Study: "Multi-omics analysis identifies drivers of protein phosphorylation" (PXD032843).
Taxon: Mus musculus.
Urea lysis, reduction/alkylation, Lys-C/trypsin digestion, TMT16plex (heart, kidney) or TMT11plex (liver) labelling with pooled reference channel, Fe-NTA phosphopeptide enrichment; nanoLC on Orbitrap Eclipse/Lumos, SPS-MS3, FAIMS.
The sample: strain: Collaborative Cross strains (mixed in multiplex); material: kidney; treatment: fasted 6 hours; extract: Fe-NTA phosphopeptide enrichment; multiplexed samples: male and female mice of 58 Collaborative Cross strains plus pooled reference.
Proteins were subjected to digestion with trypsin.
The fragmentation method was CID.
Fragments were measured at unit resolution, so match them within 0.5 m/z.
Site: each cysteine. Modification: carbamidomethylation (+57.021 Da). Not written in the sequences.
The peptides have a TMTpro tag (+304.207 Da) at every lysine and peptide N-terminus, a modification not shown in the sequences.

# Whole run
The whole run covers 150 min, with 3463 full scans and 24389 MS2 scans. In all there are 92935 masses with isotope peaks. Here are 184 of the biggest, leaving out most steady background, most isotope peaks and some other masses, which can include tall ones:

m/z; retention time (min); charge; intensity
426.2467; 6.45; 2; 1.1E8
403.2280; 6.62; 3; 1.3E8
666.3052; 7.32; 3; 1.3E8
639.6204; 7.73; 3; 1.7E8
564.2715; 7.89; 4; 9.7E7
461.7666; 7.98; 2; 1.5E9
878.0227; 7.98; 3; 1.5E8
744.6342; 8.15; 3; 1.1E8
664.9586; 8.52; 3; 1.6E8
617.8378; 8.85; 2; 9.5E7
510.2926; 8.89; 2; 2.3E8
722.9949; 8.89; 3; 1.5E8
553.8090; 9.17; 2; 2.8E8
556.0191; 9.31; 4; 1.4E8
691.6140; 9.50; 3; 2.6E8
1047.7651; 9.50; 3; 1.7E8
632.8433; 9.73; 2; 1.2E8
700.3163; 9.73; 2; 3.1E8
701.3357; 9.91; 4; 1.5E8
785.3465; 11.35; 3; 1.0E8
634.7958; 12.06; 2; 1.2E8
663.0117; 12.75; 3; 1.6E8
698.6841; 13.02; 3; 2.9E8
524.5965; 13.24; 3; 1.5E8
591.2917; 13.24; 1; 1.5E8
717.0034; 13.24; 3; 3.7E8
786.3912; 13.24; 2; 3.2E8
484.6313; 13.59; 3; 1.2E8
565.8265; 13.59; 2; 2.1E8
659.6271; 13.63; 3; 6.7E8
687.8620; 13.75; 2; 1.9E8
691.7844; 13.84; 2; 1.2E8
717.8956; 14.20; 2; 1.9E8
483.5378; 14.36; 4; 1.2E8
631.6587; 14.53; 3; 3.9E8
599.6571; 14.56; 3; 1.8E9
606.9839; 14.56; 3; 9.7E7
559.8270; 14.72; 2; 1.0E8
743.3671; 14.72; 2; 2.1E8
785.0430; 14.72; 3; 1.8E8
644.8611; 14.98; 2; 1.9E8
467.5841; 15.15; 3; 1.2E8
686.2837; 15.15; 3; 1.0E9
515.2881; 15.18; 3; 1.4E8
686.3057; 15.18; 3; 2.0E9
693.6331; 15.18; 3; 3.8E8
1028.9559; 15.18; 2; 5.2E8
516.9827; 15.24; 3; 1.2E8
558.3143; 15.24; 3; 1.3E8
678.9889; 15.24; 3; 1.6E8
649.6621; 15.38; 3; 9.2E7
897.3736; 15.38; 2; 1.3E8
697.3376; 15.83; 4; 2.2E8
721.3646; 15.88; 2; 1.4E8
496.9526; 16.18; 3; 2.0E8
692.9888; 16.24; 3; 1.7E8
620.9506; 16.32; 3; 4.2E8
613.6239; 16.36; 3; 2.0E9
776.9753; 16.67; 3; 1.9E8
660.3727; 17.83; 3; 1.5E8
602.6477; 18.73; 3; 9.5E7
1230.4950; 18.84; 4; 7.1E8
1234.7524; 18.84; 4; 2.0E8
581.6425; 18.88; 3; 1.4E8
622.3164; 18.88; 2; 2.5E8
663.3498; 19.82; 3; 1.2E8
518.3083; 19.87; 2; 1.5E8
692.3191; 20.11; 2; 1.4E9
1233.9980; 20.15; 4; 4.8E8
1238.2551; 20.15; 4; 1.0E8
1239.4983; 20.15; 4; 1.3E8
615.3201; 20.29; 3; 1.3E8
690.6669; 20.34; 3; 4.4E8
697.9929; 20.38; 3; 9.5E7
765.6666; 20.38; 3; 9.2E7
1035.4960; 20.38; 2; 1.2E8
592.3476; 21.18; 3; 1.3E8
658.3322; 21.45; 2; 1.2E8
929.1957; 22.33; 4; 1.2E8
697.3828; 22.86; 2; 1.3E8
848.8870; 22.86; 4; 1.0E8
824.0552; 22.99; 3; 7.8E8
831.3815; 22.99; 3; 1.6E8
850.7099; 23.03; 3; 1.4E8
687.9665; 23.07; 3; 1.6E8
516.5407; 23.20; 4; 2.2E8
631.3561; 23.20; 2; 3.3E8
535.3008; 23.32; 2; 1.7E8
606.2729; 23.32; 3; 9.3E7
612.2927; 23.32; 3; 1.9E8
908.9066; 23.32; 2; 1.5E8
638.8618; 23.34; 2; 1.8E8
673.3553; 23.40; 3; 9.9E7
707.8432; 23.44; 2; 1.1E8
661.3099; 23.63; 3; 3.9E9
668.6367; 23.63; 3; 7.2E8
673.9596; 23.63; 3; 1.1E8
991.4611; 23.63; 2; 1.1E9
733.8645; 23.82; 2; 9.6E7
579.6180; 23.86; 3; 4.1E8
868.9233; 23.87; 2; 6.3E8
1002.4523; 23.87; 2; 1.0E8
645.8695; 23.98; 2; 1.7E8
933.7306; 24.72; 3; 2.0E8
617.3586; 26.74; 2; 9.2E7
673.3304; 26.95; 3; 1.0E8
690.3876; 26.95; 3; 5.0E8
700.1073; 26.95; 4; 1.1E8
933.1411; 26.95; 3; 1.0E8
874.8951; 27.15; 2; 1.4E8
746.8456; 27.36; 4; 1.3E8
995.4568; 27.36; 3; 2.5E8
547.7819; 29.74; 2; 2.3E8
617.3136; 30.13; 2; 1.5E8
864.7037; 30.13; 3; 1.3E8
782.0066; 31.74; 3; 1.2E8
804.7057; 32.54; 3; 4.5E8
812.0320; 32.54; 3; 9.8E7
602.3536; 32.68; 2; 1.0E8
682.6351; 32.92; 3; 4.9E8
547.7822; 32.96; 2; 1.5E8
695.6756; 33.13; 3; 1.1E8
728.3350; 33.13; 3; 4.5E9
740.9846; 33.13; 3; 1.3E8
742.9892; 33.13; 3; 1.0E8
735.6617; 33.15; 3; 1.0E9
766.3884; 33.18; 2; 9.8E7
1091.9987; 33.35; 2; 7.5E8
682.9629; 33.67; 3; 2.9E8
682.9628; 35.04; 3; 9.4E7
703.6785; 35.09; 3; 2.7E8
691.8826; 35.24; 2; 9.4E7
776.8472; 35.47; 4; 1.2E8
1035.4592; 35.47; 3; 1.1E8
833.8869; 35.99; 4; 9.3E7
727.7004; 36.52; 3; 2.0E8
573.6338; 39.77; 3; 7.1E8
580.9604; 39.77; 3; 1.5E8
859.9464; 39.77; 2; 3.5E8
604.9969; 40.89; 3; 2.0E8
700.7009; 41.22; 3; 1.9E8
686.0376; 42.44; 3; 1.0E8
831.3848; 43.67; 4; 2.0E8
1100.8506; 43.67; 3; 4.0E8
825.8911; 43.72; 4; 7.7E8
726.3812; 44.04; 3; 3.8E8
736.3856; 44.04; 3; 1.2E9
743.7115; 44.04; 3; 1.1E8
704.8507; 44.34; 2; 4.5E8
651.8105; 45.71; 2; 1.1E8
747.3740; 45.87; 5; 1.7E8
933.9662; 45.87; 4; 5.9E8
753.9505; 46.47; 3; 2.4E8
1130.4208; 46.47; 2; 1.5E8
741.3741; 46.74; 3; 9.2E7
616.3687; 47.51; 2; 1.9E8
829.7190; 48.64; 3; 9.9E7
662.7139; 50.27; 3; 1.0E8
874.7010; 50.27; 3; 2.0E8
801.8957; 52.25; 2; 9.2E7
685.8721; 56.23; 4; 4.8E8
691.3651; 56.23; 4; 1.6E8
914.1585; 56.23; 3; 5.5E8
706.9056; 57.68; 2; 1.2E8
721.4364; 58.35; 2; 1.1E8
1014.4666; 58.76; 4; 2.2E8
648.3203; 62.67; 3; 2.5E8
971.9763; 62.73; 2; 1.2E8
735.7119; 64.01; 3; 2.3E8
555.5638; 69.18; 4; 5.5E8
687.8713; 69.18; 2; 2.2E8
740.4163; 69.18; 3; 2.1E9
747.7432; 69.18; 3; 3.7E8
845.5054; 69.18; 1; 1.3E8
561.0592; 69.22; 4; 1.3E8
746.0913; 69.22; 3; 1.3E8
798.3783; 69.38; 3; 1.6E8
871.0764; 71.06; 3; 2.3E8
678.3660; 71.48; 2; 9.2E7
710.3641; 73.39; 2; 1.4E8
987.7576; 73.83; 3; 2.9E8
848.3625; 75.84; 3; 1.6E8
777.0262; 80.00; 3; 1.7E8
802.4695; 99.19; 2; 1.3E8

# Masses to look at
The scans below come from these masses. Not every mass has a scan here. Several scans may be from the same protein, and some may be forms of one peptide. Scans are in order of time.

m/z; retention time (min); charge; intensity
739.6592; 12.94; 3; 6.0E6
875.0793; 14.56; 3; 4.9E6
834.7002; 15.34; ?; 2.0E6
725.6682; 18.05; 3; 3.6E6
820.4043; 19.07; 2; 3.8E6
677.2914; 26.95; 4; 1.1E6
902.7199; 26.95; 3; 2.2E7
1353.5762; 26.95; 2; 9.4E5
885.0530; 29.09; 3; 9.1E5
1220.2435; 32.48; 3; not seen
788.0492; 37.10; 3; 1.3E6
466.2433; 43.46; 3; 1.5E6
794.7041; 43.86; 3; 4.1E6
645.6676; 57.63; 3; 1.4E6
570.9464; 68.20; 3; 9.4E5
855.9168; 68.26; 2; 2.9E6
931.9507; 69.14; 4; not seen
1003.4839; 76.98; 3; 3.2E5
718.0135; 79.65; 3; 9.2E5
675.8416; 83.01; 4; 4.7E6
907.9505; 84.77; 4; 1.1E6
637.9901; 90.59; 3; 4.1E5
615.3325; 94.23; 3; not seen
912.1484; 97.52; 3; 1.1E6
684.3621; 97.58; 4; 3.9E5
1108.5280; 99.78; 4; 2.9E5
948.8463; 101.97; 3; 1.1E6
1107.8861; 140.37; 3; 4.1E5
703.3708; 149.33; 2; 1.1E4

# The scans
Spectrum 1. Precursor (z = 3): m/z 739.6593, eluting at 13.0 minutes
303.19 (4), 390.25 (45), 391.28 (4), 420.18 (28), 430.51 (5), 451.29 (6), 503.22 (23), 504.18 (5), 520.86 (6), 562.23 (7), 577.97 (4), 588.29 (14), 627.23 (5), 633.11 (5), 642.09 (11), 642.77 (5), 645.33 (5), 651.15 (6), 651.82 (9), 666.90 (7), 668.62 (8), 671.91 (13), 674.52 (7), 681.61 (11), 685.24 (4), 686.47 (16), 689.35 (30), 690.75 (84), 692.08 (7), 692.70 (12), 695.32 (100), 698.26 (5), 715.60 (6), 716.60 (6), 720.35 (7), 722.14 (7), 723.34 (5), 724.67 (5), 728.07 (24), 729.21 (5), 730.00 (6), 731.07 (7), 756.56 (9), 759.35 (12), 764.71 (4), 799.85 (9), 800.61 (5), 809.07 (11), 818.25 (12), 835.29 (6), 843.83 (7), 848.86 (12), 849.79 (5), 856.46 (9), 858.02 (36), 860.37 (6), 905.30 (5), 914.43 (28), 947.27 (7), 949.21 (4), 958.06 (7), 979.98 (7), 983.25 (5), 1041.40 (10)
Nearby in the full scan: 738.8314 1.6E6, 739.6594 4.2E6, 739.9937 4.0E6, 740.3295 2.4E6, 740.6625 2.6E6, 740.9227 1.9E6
What each peak is: 390.25 (y3), 858.02 (b13 2+), 689.35 (y6), 420.18 (b1), 914.43 (b14 2+), 503.22 (y4), 588.29 (b3), 759.35 (b5), 848.86 (b13-H2O 2+), 818.25 (y7), 809.07 (b13-H3PO4 2+), 860.37 (b6), 504.18 (y4 13C), 645.33 (b4), 303.19 (y2), 391.28 (y3 13C)
Best hit: DPAGNTS[+79.9663]ENEEGEISQR
Chance of being right: 90%
Alternatives: DPAGNT[+79.9663]SENEEGEISQR (5%)
The site of the modification is ambiguous.
From: Zinc finger protein 768 (Znf768, Q8R0T2)

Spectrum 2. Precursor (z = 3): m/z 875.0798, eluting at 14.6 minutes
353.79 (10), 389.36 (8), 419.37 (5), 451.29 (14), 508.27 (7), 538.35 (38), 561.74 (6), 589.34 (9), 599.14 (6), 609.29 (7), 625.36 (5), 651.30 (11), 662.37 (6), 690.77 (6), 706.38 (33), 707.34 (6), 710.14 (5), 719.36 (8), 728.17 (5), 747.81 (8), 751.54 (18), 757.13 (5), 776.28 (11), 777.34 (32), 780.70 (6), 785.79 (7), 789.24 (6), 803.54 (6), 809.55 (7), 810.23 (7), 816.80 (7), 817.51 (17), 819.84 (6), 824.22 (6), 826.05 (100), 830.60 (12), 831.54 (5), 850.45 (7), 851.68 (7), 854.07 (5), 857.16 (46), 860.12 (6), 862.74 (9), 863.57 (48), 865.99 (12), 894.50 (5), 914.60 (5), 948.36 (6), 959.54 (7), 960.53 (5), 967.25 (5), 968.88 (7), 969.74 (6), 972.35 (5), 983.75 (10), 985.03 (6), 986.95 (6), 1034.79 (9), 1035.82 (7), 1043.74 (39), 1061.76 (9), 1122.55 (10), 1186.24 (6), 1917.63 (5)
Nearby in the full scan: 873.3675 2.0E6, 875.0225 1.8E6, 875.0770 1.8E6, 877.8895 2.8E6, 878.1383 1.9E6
What each peak is: 863.57 (y17 2+), 1043.74 (b20 2+), 538.35 (y2), 751.54 (b14 2+), 451.29 (y1), 651.30 (y3), 776.28 (y15 2+), 1122.55 (y8), 589.34 (b3-H3PO4), 719.36 (y13 2+), 747.81 (y14 2+), 968.88 (y19 2+), 819.84 (y16 2+), 662.37 (y11 2+), 561.74 (y8 2+), 986.95 (b19 2+), 690.77 (y12 2+), 419.37 (b1), 894.50 (y5)
Best hit: NST[+79.9663]PNSSGGGGGGSGGNDQLSK
Chance of being right: 60%
Alternatives: NS[+79.9663]TPNSSGGGGGGSGGNDQLSK (30%); NSTPNS[+79.9663]SGGGGGGSGGNDQLSK (5%)
The site of the modification is ambiguous.
From: RNA-binding motif, single-stranded-interacting protein 2 (Rbms2, Q8VC70)

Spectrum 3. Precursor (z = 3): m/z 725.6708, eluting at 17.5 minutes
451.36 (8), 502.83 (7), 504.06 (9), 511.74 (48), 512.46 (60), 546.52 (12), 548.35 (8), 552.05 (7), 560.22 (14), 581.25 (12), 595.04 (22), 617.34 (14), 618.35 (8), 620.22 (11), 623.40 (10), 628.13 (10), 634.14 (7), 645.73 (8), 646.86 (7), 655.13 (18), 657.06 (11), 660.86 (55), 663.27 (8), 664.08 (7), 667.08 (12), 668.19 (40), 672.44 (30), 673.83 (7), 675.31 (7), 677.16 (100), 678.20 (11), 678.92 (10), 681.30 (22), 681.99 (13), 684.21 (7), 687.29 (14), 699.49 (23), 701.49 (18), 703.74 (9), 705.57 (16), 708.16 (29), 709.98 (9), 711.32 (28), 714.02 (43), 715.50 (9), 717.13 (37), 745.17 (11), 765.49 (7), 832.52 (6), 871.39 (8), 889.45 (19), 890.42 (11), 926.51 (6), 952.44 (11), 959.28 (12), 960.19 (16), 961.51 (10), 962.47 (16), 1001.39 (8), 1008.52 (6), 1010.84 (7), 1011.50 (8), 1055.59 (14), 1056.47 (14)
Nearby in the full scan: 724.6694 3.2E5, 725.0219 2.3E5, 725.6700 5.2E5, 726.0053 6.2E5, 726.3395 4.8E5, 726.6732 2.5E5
What each peak is: 511.74 (y9 2+), 668.19 (y6), 672.44 (y12 2+), 595.04 (y10 2+ or y11-H3PO4 2+), 889.45 (b8), 705.57 (b13-H3PO4 2+), 617.34 (b4), 1055.59 (b10-H3PO4), 581.25 (y5), 546.52 (b3 or y10-H3PO4 2+), 890.42 (b8 13C), 623.40 (y12-H3PO4 2+), 663.27 (y12-H2O 2+), 871.39 (b8-H2O), 502.83 (y9-H2O 2+), 832.52 (b7)
Best hit: VAAAAGSGPS[+79.9663]PPCSPGHDR
Chance of being right: 75%
Alternatives: VAAAAGSGPSPPCS[+79.9663]PGHDR (25%)
The site of the modification is ambiguous.
From: Phosphatidylinositol 4-kinase type 2-alpha (Pi4k2a, Q2TBE6)

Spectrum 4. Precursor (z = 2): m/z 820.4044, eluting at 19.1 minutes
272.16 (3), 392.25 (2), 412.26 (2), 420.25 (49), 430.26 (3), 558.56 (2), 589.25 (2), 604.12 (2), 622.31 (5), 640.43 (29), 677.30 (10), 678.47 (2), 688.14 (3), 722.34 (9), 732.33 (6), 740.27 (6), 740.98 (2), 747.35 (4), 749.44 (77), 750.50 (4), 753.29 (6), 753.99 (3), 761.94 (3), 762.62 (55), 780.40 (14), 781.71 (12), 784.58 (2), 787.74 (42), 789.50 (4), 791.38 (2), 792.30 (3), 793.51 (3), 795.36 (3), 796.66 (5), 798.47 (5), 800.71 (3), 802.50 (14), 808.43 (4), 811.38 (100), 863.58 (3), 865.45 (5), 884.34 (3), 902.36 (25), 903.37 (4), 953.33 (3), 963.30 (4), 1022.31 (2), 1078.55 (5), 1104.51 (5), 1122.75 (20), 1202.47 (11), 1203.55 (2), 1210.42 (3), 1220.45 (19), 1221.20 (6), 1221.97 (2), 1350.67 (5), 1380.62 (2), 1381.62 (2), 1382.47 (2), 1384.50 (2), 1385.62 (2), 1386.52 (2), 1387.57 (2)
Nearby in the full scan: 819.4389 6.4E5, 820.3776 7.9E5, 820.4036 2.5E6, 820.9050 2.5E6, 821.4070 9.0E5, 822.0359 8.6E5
What each peak is: 811.38 (parent-H2O 2+), 420.25 (b1), 640.43 (y6), 902.36 (b6-H3PO4), 1122.75 (y11-H3PO4), 1220.45 (y11), 1202.47 (y11-H2O), 732.33 (b4), 622.31 (y6-H2O), 1350.67 (b10-H2O), 903.37 (b6-H3PO4 13C), 430.26 (y4), 272.16 (y2), 1210.42 (b8), 392.25 (a1), 412.26 (y4-H2O)
Best hit: DPSQTS[+79.9663]PLGTPR
Chance of being right: 90%
Alternatives: DPSQT[+79.9663]SPLGTPR (5%)
The site of the modification is ambiguous.
From: Pleckstrin homology domain-containing family A member 6 (Plekha6, Q7TQG1)

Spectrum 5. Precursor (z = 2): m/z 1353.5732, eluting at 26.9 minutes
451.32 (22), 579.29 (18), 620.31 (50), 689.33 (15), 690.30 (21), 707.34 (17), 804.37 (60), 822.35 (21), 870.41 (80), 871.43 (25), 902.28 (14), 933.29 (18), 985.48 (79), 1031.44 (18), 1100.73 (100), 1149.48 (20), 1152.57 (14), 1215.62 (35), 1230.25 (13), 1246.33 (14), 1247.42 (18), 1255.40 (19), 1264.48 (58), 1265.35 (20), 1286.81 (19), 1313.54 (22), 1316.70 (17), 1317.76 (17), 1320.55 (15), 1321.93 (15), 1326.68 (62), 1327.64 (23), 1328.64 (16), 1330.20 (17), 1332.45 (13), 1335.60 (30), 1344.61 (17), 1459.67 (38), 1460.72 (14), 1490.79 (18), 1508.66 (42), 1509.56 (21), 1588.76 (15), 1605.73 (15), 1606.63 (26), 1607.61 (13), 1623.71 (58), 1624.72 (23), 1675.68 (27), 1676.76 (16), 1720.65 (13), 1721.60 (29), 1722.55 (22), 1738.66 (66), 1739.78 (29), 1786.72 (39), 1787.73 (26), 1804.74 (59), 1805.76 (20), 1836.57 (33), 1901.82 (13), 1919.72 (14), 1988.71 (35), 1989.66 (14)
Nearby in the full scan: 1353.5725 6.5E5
What each peak is: 870.41 (y4), 985.48 (y5), 1738.66 (b13-H3PO4), 804.37 (b5-H3PO4), 1804.74 (y12), 1264.48 (b9-H3PO4), 1623.71 (b12-H3PO4), 620.31 (b3), 1508.66 (b11-H3PO4), 1459.67 (y9), 1988.71 (y14-H3PO4), 1215.62 (y7), 1836.57 (b13), 1721.60 (b12), 1739.78 (b13-H3PO4 13C), 1675.68 (y11), 1606.63 (b11), 871.43 (y4 13C), 1624.72 (b12-H3PO4 13C), 1722.55 (b12 13C), 451.32 (y1), 1509.56 (b11-H3PO4 13C), 690.30 (y3-NH3), 1265.35 (b9-H3PO4 13C), 1805.76 (y12 13C), 1149.48 (b8-H3PO4), 579.29 (y2), 1247.42 (b8), 1031.44 (b6), 933.29 (b6-H3PO4), 1344.61 (y8), 707.34 (y3), 1676.76 (y11 13C), 1588.76 (y10), 689.33 (b4-H3PO4), 902.28 (b5), 1989.66 (y14-H3PO4 13C), 1919.72 (y13), 1460.72 (y9 13C), 1607.61 (b11 13C), 1901.82 (b14-H3PO4 or y13-H2O)
Best hit: SLDS[+79.9663]DESEDEDDDYQQK
Chance of being right: 90%
Alternatives: S[+79.9663]LDSDESEDEDDDYQQK (10%)
The site of the modification is ambiguous.
From: 28 kDa heat- and acid-stable phosphoprotein (Pdap1, Q3UHX2)

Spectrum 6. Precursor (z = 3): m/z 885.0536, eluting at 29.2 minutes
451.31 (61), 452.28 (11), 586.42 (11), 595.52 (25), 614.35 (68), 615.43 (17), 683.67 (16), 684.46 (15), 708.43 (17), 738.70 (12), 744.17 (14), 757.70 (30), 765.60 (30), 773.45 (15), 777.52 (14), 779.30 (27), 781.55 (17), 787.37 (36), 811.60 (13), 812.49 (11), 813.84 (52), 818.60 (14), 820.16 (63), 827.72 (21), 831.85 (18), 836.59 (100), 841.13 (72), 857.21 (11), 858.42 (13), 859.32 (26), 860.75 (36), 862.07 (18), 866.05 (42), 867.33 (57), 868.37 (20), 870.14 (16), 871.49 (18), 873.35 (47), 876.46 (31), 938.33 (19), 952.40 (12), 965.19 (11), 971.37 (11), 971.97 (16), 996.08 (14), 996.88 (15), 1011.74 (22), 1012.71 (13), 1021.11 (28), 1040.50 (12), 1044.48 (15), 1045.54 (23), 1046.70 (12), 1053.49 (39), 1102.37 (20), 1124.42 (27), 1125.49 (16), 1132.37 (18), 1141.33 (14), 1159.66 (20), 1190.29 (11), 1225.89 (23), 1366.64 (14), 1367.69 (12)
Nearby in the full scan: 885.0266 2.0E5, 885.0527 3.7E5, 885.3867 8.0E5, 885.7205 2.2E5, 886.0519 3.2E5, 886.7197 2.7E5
What each peak is: 841.13 (b13 2+), 614.35 (y2), 451.31 (y1), 765.60 (y9 2+), 1124.42 (b9), 779.30 (b6), 1045.54 (y15 2+), 938.33 (y12 2+), 831.85 (b13-H2O 2+), 615.43 (y2 13C), 708.43 (y8 2+ or b5), 1125.49 (b9 13C), 683.67 (b11 2+), 1366.64 (b11), 858.42 (y4), 1367.69 (b11 13C), 971.37 (b16-H3PO4 2+), 452.28 (y1 13C)
Best hit: SGDGSASEENQFS[+79.9663]DDEYK
Chance of being right: 98%
Alternatives: nothing close
From: Vacuolar protein sorting 13D (Vps13d, B1ART2)

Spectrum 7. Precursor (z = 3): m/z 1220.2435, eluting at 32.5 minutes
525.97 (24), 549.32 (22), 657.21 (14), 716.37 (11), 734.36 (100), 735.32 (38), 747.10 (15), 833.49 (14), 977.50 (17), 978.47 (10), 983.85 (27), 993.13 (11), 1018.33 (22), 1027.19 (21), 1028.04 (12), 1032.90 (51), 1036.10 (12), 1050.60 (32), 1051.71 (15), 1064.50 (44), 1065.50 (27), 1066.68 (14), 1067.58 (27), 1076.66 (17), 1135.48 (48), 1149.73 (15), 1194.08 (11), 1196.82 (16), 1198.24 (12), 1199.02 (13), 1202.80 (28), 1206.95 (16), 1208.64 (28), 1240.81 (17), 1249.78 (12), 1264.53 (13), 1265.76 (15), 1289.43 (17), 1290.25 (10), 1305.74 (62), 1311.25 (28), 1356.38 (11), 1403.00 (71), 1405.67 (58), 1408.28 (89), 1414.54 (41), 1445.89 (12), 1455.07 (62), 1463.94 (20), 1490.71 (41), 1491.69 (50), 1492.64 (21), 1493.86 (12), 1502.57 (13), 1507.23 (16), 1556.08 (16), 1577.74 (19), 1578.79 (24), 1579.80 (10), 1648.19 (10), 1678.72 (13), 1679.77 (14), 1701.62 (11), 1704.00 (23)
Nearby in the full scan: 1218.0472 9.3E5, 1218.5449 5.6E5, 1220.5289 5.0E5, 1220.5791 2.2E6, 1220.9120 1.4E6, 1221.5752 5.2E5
What each peak is: 734.36 (y8), 1064.50 (y12), 1414.54 (b22-H3PO4 2+), 1490.71 (y16), 735.32 (y8 13C), 1050.60 (b4-H3PO4), 1065.50 (y12 13C), 525.97 (b4-H3PO4 2+), 549.32 (b2), 1577.74 (y17), 977.50 (y11), 1556.08 (y28 2+), 747.10 (b8-H3PO4 2+), 1051.71 (b4-H3PO4 13C), 833.49 (y9), 1679.77 (y18 13C), 1678.72 (y18), 1264.53 (y14), 1036.10 (b14-H3PO4 2+), 1198.24 (b16 2+), 716.37 (y8-H2O), 978.47 (y11 13C)
Best hit: EDKS[+79.9663]PSEESTTTTSPESISGSVPSSGSSGR
Chance of being right: 40%
Alternatives: EDKSPSEESTTTTS[+79.9663]PESISGSVPSSGSSGR (15%); EDKSPS[+79.9663]EESTTTTSPESISGSVPSSGSSGR (10%); EDKSPSEES[+79.9663]TTTTSPESISGSVPSSGSSGR (5%); none of these (30%)
The site of the modification is ambiguous.
From: UV excision repair protein RAD23 homolog A (Rad23a, P54726), if the peptide is right

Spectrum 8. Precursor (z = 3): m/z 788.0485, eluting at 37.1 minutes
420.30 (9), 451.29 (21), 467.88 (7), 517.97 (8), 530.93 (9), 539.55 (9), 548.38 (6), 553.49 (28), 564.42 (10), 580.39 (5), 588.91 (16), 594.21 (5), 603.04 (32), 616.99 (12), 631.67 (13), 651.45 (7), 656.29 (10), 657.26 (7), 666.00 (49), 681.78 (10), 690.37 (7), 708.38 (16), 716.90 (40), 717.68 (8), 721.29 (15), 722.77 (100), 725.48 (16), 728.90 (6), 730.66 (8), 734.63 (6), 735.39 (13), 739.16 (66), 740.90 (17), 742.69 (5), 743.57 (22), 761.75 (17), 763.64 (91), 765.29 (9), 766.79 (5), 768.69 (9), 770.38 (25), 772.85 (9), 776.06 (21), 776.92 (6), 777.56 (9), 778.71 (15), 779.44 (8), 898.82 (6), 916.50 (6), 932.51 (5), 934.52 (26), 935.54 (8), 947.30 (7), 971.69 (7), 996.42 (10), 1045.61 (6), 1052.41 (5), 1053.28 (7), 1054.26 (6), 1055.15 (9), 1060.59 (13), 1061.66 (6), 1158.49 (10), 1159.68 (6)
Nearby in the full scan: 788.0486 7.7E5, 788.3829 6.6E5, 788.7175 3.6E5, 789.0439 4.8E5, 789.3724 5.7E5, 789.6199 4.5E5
What each peak is: 763.64 (b11 2+), 666.00 (b10-H3PO4 2+), 603.04 (b8 2+), 553.49 (b7 2+), 934.52 (y6), 770.38 (y12 2+), 451.29 (y1), 725.48 (b4-H3PO4), 708.38 (y4), 631.67 (b9 2+), 1060.59 (y8-H3PO4), 564.42 (y2), 1158.49 (y8), 656.29 (b3), 530.93 (y8-H3PO4 2+), 420.30 (b1), 935.54 (y6 13C), 651.45 (y3), 467.88 (y6 2+), 690.37 (y4-H2O), 916.50 (y6-H2O), 1061.66 (y8-H3PO4 13C)
Best hit: DVHS[+79.9663]PNAVGS[+79.9663]PEGSLK
Chance of being right: 99%
Alternatives: nothing close
From: Zinc finger protein 768 (Znf768, Q8R0T2)

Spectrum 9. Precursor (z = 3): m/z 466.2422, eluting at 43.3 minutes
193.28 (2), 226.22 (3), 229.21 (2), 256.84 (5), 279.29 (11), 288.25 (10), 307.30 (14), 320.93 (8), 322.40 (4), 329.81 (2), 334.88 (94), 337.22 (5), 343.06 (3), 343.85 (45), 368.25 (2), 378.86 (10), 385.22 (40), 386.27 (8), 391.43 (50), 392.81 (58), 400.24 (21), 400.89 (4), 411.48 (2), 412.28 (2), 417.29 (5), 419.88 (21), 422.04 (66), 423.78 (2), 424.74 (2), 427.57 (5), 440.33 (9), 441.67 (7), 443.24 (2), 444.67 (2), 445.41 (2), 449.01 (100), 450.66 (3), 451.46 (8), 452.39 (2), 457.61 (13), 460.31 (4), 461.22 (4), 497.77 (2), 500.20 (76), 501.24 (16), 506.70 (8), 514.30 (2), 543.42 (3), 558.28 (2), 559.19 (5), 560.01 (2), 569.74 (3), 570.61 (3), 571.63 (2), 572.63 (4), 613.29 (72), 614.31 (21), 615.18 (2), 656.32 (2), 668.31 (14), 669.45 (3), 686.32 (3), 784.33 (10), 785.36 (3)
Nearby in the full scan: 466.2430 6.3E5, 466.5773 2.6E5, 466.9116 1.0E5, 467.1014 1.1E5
What each peak is: 449.01 (b5 2+), 500.20 (y4), 613.29 (y5), 392.81 (b4 2+), 343.85 (b4-H3PO4 2+), 385.22 (y3), 400.24 (b5-H3PO4 2+), 419.88 (y7 2+), 614.31 (y5 13C), 501.24 (y4 13C), 307.30 (y5 2+), 457.61 (b6-H3PO4 2+), 784.33 (b4), 288.25 (y2), 440.33 (b5-H2O 2+), 506.70 (b6 2+ or b7-H3PO4 2+), 386.27 (y3 13C), 559.19 (b2), 686.32 (b4-H3PO4), 785.36 (b4 13C), 656.32 (b3), 558.28 (b3-H3PO4), 560.01 (b2 13C)
Best hit: SS[+79.9663]PQLDPLR
Chance of being right: 65%
Alternatives: S[+79.9663]SPQLDPLR (35%)
The site of the modification is ambiguous.
From: Protein LSM14 homolog A (Lsm14a, Q8K2F8)

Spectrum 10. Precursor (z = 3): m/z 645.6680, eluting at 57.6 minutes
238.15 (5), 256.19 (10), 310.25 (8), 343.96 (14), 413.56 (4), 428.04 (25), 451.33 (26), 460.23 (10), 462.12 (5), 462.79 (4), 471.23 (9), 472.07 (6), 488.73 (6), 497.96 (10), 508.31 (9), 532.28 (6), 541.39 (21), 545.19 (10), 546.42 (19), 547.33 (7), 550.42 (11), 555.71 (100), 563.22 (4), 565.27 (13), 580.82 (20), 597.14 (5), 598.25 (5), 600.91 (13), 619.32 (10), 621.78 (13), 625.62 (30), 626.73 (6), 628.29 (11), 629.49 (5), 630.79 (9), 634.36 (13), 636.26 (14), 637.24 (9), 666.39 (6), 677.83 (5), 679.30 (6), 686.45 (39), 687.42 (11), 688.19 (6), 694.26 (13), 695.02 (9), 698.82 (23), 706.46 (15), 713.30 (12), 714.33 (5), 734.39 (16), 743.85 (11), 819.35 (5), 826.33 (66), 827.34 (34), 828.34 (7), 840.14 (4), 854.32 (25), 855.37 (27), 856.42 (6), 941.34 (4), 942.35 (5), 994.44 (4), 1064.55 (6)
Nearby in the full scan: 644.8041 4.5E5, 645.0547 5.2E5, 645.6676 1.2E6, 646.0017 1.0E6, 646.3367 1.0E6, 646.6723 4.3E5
What each peak is: 555.71 (y11 2+), 826.33 (b4), 686.45 (y6), 827.34 (b4 13C), 625.62 (b9 2+), 428.04 (y8 2+), 854.32 (y8), 541.39 (b7 2+), 580.82 (b8-H2O 2+), 713.30 (b3), 687.42 (y6 13C), 460.23 (y4), 471.23 (y9 2+), 532.28 (b7-H2O 2+), 714.33 (b3 13C), 994.44 (b6), 941.34 (y9)
Best hit: S[+79.9663]LQLPASPAPEPSTR
Chance of being right: 99%
Alternatives: nothing close
From: Pleckstrin homology domain-containing family A member 6 (Plekha6, Q7TQG1)

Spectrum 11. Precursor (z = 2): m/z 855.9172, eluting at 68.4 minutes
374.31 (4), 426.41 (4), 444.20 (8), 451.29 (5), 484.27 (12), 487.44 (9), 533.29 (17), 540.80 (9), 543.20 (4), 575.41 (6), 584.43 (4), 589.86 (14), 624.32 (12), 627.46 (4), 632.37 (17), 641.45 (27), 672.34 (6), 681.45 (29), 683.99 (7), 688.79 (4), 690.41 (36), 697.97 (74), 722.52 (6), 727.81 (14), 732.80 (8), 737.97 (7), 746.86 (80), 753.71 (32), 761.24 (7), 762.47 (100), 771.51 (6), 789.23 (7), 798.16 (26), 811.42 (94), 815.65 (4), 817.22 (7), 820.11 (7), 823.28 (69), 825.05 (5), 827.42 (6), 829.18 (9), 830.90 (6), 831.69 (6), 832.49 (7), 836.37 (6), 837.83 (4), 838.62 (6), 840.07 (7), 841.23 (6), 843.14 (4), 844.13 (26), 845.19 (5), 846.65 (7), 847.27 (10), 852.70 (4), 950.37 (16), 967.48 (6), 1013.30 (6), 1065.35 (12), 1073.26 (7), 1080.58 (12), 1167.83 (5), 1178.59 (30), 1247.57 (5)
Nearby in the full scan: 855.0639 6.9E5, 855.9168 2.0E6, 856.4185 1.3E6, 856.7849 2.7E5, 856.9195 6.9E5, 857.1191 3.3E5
What each peak is: 762.47 (b11-H3PO4 2+), 811.42 (b11 2+), 746.86 (b10 2+), 697.97 (b10-H3PO4 2+), 823.28 (a4), 690.41 (b9 2+), 1178.59 (b7), 641.45 (b9-H3PO4 2+), 533.29 (y5), 950.37 (b5), 589.86 (b7 2+), 1065.35 (b6), 1080.58 (b7-H3PO4), 624.32 (b3-H3PO4), 484.27 (b6-H3PO4 2+), 540.80 (b7-H3PO4 2+), 487.44 (b2-H3PO4), 444.20 (a1), 761.24 (y7), 967.48 (b6-H3PO4), 1247.57 (b8-H2O), 584.43 (b8-H3PO4 2+)
Best hit: S[+79.9663]IHEVDISNLEA
Chance of being right: 99%
Alternatives: nothing close
From: Pleckstrin homology domain-containing family A member 6 (Plekha6, Q7TQG1)

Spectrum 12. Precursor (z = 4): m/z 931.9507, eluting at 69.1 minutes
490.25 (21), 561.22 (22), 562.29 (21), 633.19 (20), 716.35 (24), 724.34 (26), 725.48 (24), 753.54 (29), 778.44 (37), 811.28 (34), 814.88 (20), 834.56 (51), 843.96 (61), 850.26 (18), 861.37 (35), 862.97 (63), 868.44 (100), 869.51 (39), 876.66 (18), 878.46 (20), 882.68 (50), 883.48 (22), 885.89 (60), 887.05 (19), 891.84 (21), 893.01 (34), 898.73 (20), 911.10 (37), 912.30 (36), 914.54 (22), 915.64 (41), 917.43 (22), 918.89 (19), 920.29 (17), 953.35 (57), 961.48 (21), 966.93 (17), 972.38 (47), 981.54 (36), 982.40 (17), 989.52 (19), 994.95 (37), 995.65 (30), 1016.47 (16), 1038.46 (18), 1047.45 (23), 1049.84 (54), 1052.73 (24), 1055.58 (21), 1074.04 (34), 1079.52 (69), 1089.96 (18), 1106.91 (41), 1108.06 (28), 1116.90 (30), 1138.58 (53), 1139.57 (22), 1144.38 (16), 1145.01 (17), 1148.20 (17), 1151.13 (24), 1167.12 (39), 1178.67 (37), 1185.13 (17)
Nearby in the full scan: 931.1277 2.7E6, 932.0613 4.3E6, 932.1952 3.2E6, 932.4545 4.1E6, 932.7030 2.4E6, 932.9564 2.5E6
What each peak is: 868.44 (y8), 862.97 (b23 3+), 843.96 (b22 3+), 953.35 (b26 3+), 1138.58 (b19 2+), 972.38 (b27 3+), 915.64 (b25 3+), 869.51 (y8 13C), 1167.12 (b20 2+), 981.54 (y9), 811.28 (y7), 1074.04 (b18 2+), 724.34 (y6), 1052.73 (y10 or b6), 561.22 (y5), 490.25 (y4), 878.46 (b5-H2O), 918.89 (y19 2+), 989.52 (b17-H3PO4 2+), 1038.46 (b17 2+), 982.40 (y9 13C)
Best hit: SHS[+79.9663]LSRPGPAEGEAEGEAEGPVGSALGSYATLTR
Chance of being right: 40%
Alternatives: SHSLS[+79.9663]RPGPAEGEAEGEAEGPVGSALGSYATLTR (30%); S[+79.9663]HSLSRPGPAEGEAEGEAEGPVGSALGSYATLTR (20%)
The site of the modification is ambiguous.
From: Caskin-2 (Caskin2, Q8VHK1)

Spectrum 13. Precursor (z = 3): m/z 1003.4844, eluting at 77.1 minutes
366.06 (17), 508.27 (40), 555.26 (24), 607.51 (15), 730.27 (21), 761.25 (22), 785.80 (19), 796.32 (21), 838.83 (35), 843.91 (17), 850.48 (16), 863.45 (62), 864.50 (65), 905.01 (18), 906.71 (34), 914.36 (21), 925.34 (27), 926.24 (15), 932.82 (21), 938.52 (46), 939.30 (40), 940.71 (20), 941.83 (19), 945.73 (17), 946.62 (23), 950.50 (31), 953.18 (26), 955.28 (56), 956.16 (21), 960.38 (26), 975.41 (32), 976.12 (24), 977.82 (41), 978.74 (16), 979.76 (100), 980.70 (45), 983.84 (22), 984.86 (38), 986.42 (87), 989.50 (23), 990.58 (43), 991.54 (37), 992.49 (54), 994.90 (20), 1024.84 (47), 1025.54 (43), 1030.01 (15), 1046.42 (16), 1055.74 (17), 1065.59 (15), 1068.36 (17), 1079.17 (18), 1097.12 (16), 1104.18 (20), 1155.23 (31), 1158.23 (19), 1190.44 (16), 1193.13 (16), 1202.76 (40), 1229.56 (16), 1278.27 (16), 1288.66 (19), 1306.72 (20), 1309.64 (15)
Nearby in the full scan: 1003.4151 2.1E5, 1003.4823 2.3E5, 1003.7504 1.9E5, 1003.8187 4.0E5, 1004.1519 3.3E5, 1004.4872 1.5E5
What each peak is: 863.45 (b5-H3PO4), 1024.84 (y16 2+), 508.27 (y2), 960.38 (b6-H3PO4), 555.26 (b2), 976.12 (y15 2+), 1306.72 (y9), 1288.66 (y9-H2O), 607.51 (y3)
Best hit: SYPQT[+79.9663]PPPS[+79.9663]PSVDEPNMLVGK
Chance of being right: 45%
Alternatives: SYPQTPPPS[+79.9663]PS[+79.9663]VDEPNMLVGK (25%); SYPQT[+79.9663]PPPSPS[+79.9663]VDEPNMLVGK (10%); S[+79.9663]YPQTPPPS[+79.9663]PSVDEPNMLVGK (5%); none of these (15%)
The site of the modification is ambiguous.
From: Vacuolar protein sorting 13D (Vps13d, B1ART2)

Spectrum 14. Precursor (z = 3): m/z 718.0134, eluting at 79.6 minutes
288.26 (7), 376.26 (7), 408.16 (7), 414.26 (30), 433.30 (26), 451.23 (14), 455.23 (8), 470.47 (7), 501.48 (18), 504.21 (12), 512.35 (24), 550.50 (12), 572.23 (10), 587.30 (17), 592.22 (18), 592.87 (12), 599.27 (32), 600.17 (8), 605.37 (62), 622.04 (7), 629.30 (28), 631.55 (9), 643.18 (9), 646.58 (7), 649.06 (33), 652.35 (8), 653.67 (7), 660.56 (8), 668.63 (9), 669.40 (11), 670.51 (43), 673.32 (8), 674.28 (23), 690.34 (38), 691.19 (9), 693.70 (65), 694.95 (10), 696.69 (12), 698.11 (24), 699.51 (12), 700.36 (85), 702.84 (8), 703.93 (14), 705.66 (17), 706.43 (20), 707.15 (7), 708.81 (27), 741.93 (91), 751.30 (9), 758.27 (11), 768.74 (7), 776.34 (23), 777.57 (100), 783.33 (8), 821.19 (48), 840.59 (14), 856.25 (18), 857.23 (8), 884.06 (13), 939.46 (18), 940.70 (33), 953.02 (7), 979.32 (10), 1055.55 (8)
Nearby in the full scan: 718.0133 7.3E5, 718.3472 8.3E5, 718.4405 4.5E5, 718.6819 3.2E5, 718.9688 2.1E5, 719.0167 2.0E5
What each peak is: 777.57 (b11 2+), 741.93 (b10 2+), 821.19 (b12 2+), 670.51 (y6), 940.70 (b15-H3PO4 2+), 649.06 (b8 2+), 599.27 (y5), 414.26 (y4-H3PO4), 629.30 (b3), 433.30 (b1), 512.35 (y4 or b2-H2O), 776.34 (b4), 706.43 (b9 2+), 939.46 (b5), 856.25 (y8), 840.59 (b13-H2O 2+), 884.06 (b14-H3PO4 2+), 758.27 (y8-H3PO4 or b4-H2O), 572.23 (y6-H3PO4), 652.35 (y6-H2O), 857.23 (y8 13C), 600.17 (y5 13C), 455.23 (y3), 288.26 (y2)
Best hit: QPVFYDELDAASGS[+79.9663]LR
Chance of being right: 98%
Alternatives: nothing close
From: Pleckstrin homology domain-containing family A member 6 (Plekha6, Q7TQG1)

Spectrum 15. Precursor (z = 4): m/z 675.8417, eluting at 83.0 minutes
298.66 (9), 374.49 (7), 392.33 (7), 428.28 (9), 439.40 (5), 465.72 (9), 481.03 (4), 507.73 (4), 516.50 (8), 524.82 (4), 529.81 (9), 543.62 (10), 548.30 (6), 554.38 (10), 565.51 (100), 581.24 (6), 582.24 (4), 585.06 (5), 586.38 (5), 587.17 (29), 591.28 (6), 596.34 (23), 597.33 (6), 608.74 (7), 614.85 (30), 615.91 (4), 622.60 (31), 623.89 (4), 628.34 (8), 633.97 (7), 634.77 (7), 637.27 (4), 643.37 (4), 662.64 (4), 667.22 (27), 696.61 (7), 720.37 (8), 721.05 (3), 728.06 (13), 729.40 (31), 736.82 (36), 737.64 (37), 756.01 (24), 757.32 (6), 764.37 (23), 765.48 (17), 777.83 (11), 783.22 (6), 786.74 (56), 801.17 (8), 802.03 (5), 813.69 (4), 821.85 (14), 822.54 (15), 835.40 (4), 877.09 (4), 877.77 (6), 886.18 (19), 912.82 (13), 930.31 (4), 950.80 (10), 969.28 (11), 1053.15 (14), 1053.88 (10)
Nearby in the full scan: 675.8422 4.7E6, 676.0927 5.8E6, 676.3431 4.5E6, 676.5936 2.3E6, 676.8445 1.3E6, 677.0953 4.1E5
What each peak is: 786.74 (y16 2+), 736.82 (y15 2+), 729.40 (b10 2+), 622.60 (y13 2+), 614.85 (b8 2+), 587.17 (y12 2+), 667.22 (y7), 756.01 (b11-H2O 2+), 596.34 (y6), 764.37 (y8), 886.18 (y18 2+), 1053.15 (b17 2+), 821.85 (y17 2+), 728.06 (y15-H2O 2+), 912.82 (b14 2+), 969.28 (b15 2+), 543.62 (y11 2+), 950.80 (y19 2+), 428.28 (y4), 298.66 (y6 2+), 465.72 (b5 2+), 529.81 (b6 2+), 801.17 (b4), 597.33 (y6 13C), 783.22 (b4-H2O), 802.03 (b4 13C), 930.31 (b5)
Best hit: S[+79.9663]PTMEQAVQTASAHLPAPAPVGR
Chance of being right: 75%
Alternatives: SPT[+79.9663]MEQAVQTASAHLPAPAPVGR (20%)
The site of the modification is ambiguous.
From: Protein LSM14 homolog A (Lsm14a, Q8K2F8)

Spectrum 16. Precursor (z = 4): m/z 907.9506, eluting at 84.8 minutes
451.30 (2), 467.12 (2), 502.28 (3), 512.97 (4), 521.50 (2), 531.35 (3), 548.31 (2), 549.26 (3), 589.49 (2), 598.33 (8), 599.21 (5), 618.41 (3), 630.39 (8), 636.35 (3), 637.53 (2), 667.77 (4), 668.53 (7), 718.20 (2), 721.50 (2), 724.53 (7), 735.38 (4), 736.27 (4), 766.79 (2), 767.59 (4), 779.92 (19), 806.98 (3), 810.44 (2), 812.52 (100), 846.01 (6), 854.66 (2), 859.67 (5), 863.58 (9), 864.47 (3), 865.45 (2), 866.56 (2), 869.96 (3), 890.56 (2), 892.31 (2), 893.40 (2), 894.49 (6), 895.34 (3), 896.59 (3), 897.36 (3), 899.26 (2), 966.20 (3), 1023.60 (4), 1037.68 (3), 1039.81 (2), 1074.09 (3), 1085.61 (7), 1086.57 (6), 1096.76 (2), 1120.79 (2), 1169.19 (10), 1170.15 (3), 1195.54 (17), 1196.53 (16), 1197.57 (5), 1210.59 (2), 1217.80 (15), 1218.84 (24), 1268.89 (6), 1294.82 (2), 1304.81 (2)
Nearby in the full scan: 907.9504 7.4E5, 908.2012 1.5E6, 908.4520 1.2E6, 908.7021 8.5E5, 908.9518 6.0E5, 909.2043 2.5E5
What each peak is: 812.52 (y7-H2O or y23 3+), 779.92 (y22 3+), 1195.54 (b8), 1217.80 (y23 2+), 1169.19 (y22 2+), 863.58 (b5), 598.33 (b8 2+), 630.39 (y5), 1085.61 (y21 2+), 894.49 (y17 2+), 636.35 (b3), 864.47 (b5 13C), 531.35 (b2-H2O), 618.41 (b3-H2O), 810.44 (y15 2+), 637.53 (b3 13C)
Best hit: MLSVQCATPS[+79.9663]PPTSPASPTPPVNPLSSDRPR
Chance of being right: 85%
Alternatives: MLSVQCATPSPPTS[+79.9663]PASPTPPVNPLSSDRPR (10%)
The site of the modification is ambiguous.
From: Pleckstrin homology domain-containing family A member 6 (Plekha6, Q7TQG1)

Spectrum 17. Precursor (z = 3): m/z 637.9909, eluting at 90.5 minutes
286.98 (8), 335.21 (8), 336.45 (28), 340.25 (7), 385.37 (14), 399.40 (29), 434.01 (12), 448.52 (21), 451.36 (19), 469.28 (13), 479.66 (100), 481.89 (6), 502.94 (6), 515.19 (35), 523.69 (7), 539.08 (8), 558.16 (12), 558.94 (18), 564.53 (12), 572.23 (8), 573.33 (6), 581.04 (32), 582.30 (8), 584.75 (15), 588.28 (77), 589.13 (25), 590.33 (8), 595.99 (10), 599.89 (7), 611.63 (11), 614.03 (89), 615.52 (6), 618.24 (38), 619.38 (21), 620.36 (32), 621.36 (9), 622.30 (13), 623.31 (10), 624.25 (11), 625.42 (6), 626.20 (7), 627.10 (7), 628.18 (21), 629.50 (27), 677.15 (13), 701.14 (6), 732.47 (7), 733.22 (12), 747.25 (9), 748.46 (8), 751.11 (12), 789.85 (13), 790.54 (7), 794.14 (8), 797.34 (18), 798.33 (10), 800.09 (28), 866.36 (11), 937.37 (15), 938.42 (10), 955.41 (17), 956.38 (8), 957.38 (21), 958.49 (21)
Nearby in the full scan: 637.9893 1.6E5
What each peak is: 479.66 (y8 2+), 618.24 (y5), 515.19 (y9 2+), 957.38 (y8), 797.34 (b4), 955.41 (b6), 937.37 (b6-H2O), 558.16 (y10 2+), 733.22 (b11 2+), 866.36 (b5-H2O), 798.33 (b4 13C), 938.42 (b6-H2O 13C), 747.25 (y6), 956.38 (b6 13C), 335.21 (y2)
Best hit: ES[+79.9663]PVSAPLEGLICR
Chance of being right: 99%
Alternatives: nothing close
From: Nuclear receptor corepressor 1 (Ncor1, Q60974)

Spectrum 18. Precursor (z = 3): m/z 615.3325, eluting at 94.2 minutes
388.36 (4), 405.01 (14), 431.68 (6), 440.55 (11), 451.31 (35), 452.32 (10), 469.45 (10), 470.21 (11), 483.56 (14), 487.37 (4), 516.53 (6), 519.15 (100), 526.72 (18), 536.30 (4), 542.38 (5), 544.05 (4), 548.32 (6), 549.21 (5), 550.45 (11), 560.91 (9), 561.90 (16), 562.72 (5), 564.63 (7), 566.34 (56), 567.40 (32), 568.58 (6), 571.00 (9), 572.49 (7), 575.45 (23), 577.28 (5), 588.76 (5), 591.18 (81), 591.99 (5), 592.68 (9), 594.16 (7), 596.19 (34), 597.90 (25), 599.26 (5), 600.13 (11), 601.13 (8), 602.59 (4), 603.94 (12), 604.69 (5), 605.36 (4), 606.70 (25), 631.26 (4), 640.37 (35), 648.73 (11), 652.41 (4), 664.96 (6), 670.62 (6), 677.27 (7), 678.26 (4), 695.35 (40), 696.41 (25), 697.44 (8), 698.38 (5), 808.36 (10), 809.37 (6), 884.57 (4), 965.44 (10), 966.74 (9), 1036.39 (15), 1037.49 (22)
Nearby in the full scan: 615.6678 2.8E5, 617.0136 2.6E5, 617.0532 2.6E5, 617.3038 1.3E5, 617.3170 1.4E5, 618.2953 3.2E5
What each peak is: 519.15 (b6 2+), 591.18 (b8-H3PO4 2+), 566.34 (y2), 695.35 (y3), 451.31 (y1), 575.45 (b7 2+), 1036.39 (b6), 483.56 (b5 2+), 405.01 (y4 2+), 440.55 (y5 2+), 648.73 (b9-H3PO4 2+), 452.32 (y1 13C), 965.44 (b5), 808.36 (y4), 677.27 (y3-H2O), 548.32 (y2-H2O), 664.96 (y9-H3PO4 2+), 809.37 (y4 13C), 487.37 (b2-H3PO4)
Best hit: IS[+79.9663]PPWALEDK
Chance of being right: 90%
Alternatives: Y[+79.9663]M[+15.9949]LRANMIK (5%)
The evidence is split between these peptides.
From: Pleckstrin homology domain-containing family A member 6 (Plekha6, Q7TQG1)

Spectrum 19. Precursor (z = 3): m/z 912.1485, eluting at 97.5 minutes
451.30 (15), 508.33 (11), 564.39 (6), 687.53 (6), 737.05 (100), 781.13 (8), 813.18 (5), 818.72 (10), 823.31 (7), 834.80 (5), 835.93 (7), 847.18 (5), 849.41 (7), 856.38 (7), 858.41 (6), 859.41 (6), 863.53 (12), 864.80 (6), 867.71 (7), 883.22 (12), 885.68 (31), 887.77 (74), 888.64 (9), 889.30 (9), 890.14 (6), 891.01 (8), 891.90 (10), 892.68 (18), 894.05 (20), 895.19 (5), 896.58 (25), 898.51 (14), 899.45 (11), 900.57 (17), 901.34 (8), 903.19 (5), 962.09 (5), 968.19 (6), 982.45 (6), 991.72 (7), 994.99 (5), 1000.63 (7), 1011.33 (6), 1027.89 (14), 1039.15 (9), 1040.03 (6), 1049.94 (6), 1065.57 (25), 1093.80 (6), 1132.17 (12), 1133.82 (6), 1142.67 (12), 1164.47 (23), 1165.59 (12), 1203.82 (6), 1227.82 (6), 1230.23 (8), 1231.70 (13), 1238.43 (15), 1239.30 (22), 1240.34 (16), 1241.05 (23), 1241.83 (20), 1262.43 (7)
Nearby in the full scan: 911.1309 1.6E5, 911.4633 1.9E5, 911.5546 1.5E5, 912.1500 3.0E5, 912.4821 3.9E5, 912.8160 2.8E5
What each peak is: 737.05 (y10 2+), 887.77 (b13-H3PO4 2+), 1164.47 (b8-H3PO4), 451.30 (y1), 863.53 (y5), 1165.59 (b8-H3PO4 13C), 1132.17 (y17 2+), 1142.67 (b17 2+), 508.33 (y2), 1039.15 (y15 2+), 1000.63 (b15-H3PO4 2+), 823.31 (b12-H3PO4 2+), 1262.43 (b8), 991.72 (y6), 1093.80 (b17-H3PO4 2+), 982.45 (y14 2+), 858.41 (y12 2+)
Best hit: S[+79.9663]GEIFTQDVRPEQLLEGK
Chance of being right: 95%
Alternatives: nothing close
From: Caskin-2 (Caskin2, Q8VHK1)

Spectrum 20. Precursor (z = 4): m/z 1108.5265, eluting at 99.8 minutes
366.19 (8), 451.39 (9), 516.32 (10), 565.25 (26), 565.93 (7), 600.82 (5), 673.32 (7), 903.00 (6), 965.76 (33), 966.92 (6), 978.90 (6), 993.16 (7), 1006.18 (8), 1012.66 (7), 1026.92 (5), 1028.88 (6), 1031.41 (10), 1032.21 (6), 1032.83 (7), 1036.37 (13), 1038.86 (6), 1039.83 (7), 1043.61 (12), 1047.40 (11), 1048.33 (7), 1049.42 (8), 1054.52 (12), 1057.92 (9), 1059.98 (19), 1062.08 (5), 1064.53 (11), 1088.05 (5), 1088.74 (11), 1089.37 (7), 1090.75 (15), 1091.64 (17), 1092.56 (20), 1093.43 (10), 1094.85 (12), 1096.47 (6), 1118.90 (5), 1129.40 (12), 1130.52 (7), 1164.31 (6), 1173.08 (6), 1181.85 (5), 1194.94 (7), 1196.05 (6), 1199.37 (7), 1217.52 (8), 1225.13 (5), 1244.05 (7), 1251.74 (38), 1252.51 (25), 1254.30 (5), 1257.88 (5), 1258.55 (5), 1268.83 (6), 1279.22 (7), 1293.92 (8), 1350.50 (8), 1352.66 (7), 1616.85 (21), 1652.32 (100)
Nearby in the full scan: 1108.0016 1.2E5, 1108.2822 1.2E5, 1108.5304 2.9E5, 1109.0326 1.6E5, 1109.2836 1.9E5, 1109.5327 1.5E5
What each peak is: 1251.74 (b20 2+), 965.76 (y14 2+), 565.25 (y7 2+), 1129.40 (y7), 1043.61 (y15 2+), 1047.40 (b7), 516.32 (y7-H3PO4 2+), 1031.41 (y7-H3PO4), 451.39 (y1), 1048.33 (b7 13C), 1130.52 (y7 13C), 1268.83 (y19 2+), 1032.21 (y7-H3PO4 13C), 600.82 (y8 2+)
Best hit: ELNSEVASETESTVDSEFSRPQFEDLAPS[+79.9663]PTSEK
Chance of being right: 40%
Alternatives: ELNSEVASETESTVDSEFSRPQFEDLAPSPTS[+79.9663]EK (35%); ELNSEVASETESTVDSEFSRPQFEDLAPSPT[+79.9663]SEK (15%)
The site of the modification is ambiguous.
From: Dystrobrevin alpha (Dtna, Q9D2N4)

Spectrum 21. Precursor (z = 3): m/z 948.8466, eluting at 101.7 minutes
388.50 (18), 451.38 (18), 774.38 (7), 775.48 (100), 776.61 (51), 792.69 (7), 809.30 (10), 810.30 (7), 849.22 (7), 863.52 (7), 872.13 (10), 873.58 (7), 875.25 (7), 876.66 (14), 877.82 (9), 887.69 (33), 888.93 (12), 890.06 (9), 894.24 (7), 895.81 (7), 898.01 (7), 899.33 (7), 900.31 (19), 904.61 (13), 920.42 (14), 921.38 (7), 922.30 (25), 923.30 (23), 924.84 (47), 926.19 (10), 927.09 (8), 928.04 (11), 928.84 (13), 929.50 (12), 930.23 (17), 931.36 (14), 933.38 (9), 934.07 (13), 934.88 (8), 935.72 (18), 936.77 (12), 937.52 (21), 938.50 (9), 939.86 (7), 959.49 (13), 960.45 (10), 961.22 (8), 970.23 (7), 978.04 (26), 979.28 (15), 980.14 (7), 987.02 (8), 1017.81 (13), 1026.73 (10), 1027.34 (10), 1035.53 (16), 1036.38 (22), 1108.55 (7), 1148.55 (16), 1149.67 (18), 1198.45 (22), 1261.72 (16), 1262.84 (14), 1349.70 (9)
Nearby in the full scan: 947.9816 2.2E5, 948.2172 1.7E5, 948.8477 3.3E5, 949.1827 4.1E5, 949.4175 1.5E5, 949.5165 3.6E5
What each peak is: 775.48 (y4), 776.61 (y4 13C), 451.38 (y1), 930.23 (b16-H3PO4 2+), 1261.72 (b9), 1035.53 (b7 or b17 2+), 1262.84 (b9 13C), 959.49 (y6), 1026.73 (b17-H2O 2+), 960.45 (y6 13C), 987.02 (b17-H3PO4 2+), 792.69 (y12 2+), 849.22 (y13 2+)
Best hit: IQDTGDTILSS[+79.9663]PSSVALPQVK
Chance of being right: 50%
Alternatives: IQDTGDTILSSPSS[+79.9663]VALPQVK (20%); IQDTGDTILSSPS[+79.9663]SVALPQVK (10%); IQDTGDTILS[+79.9663]SPSSVALPQVK (5%)
The site of the modification is ambiguous.
From: Glucocorticoid receptor (Nr3c1, P06537)

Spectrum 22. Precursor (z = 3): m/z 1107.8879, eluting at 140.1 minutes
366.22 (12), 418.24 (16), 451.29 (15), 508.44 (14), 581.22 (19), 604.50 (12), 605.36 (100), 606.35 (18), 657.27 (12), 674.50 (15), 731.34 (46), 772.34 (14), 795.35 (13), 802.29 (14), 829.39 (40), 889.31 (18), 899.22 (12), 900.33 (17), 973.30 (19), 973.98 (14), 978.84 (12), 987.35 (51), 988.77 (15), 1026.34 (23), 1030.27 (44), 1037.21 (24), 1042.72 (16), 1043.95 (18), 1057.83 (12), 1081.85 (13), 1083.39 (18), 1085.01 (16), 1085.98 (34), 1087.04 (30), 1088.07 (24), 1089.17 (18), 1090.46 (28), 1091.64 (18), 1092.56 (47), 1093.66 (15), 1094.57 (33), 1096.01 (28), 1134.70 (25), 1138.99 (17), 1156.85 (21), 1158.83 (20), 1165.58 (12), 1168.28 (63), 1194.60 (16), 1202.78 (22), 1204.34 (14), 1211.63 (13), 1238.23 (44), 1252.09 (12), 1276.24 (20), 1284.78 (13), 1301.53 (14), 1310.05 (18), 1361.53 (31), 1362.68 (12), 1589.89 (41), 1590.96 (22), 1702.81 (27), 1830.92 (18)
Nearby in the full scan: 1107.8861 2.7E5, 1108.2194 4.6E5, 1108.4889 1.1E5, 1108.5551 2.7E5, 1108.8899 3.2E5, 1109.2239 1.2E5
What each peak is: 605.36 (y3), 1168.28 (b17 2+), 987.35 (y7), 731.34 (y5-H3PO4), 1030.27 (b15 2+), 1238.23 (b19-H2O 2+), 1589.89 (b11), 829.39 (y5), 1094.57 (b16 2+), 1361.53 (b9), 1096.01 (y17-H2O 2+), 1702.81 (b12), 1134.70 (y8), 1026.34 (b6), 1202.78 (b18-H2O 2+), 1590.96 (b11 13C), 973.30 (b14 2+), 581.22 (b2), 1830.92 (b13), 606.35 (y3 13C), 889.31 (y7-H3PO4), 1310.05 (b21-H3PO4 2+), 900.33 (y6), 418.24 (b1), 451.29 (y1), 674.50 (y4-H3PO4), 772.34 (y4), 508.44 (y2), 1211.63 (b18 2+), 1165.58 (y9-H3PO4), 366.22 (y5-H3PO4 2+), 1362.68 (b9 13C)
Best hit: LYTTDQSTFDILQDLEFSAGS[+79.9663]PGK
Chance of being right: 99%
Alternatives: nothing close
From: Glucocorticoid receptor (Nr3c1, P06537)

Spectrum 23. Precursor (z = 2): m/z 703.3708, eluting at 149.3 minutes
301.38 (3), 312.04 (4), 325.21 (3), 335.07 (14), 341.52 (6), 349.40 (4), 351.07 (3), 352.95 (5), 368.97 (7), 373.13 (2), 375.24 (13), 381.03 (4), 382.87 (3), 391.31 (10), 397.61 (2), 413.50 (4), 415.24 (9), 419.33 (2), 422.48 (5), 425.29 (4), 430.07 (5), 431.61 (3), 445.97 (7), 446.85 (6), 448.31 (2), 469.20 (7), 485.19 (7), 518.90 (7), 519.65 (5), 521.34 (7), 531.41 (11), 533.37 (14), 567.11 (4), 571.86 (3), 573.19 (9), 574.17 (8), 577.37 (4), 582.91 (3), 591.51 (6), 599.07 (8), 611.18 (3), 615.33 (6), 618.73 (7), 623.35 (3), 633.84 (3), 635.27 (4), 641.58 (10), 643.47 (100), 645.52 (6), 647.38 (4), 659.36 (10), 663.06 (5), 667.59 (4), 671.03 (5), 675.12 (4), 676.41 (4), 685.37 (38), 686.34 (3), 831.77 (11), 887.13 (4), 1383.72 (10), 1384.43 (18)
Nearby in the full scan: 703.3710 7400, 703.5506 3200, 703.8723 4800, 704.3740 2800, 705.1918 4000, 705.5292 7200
What each peak is: -
Best hit: unknown

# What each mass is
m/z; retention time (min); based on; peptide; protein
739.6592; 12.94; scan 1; DPAGNTS[+79.9663]ENEEGEISQR (site uncertain); Znf768
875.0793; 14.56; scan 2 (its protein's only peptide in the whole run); NST[+79.9663]PNSSGGGGGGSGGNDQLSK (site uncertain); Rbms2 (rests on one peptide)
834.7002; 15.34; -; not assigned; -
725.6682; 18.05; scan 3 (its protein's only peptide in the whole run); VAAAAGSGPS[+79.9663]PPCSPGHDR (site uncertain); Pi4k2a (rests on one peptide)
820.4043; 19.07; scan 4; DPSQTS[+79.9663]PLGTPR (site uncertain); Plekha6
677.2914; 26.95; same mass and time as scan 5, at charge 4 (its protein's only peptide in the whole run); SLDS[+79.9663]DESEDEDDDYQQK (site uncertain); Pdap1 (rests on one peptide)
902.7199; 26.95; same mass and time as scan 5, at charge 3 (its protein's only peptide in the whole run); SLDS[+79.9663]DESEDEDDDYQQK (site uncertain); Pdap1 (rests on one peptide)
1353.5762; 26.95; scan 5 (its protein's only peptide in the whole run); SLDS[+79.9663]DESEDEDDDYQQK (site uncertain); Pdap1 (rests on one peptide)
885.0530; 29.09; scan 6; SGDGSASEENQFS[+79.9663]DDEYK; Vps13d
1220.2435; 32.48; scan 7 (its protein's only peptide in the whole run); EDKS[+79.9663]PSEESTTTTSPESISGSVPSSGSSGR (only a guess); Rad23a, if the peptide is right (rests on one peptide)
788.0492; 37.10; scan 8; DVHS[+79.9663]PNAVGS[+79.9663]PEGSLK; Znf768
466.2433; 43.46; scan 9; SS[+79.9663]PQLDPLR (site uncertain); Lsm14a
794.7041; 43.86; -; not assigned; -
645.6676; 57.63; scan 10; S[+79.9663]LQLPASPAPEPSTR; Plekha6
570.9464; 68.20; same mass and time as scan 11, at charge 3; S[+79.9663]IHEVDISNLEA; Plekha6
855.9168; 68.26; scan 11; S[+79.9663]IHEVDISNLEA; Plekha6
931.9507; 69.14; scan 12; SHS[+79.9663]LSRPGPAEGEAEGEAEGPVGSALGSYATLTR (site uncertain); Caskin2
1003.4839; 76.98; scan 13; SYPQT[+79.9663]PPPS[+79.9663]PSVDEPNMLVGK (site uncertain); Vps13d
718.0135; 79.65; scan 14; QPVFYDELDAASGS[+79.9663]LR; Plekha6
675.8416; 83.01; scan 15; S[+79.9663]PTMEQAVQTASAHLPAPAPVGR (site uncertain); Lsm14a
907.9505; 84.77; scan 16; MLSVQCATPS[+79.9663]PPTSPASPTPPVNPLSSDRPR (site uncertain); Plekha6
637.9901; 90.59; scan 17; ES[+79.9663]PVSAPLEGLICR; Ncor1
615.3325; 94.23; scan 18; IS[+79.9663]PPWALEDK; Plekha6
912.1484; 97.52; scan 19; S[+79.9663]GEIFTQDVRPEQLLEGK; Caskin2
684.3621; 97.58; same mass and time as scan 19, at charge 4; S[+79.9663]GEIFTQDVRPEQLLEGK; Caskin2
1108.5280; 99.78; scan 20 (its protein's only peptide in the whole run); ELNSEVASETESTVDSEFSRPQFEDLAPS[+79.9663]PTSEK (site uncertain); Dtna (rests on one peptide)
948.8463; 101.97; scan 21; IQDTGDTILSS[+79.9663]PSSVALPQVK (site uncertain); Nr3c1
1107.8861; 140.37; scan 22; LYTTDQSTFDILQDLEFSAGS[+79.9663]PGK; Nr3c1
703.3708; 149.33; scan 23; not assigned; -

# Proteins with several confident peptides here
- Scans 1 and 8: 2 peptides of Zinc finger protein 768 (Znf768, Q8R0T2). These scans cover residues 14-46 of its 568 residues.
- Scans 4, 10, 11, 14, 16 and 18: 6 peptides of Pleckstrin homology domain-containing family A member 6 (Plekha6, Q7TQG1). These scans cover residues 383-392, 430-445, 859-870, 967-981, 992-1003 and 1133-1163 of its 1173 residues.
- Scans 6 and 13: 2 peptides of Vacuolar protein sorting 13D (Vps13d, B1ART2). These scans cover residues 753-770 and 1758-1778 of its 4390 residues.
- Scans 9 and 15: 2 peptides of Protein LSM14 homolog A (Lsm14a, Q8K2F8). These scans cover residues 182-190 and 192-214 of its 462 residues.
- Scans 12 and 19: 2 peptides of Caskin-2 (Caskin2, Q8VHK1). These scans cover residues 471-488 and 797-830 of its 1201 residues.
- Scans 21 and 22: 2 peptides of Glucocorticoid receptor (Nr3c1, P06537). These scans cover residues 201-224 and 274-294 of its 792 residues.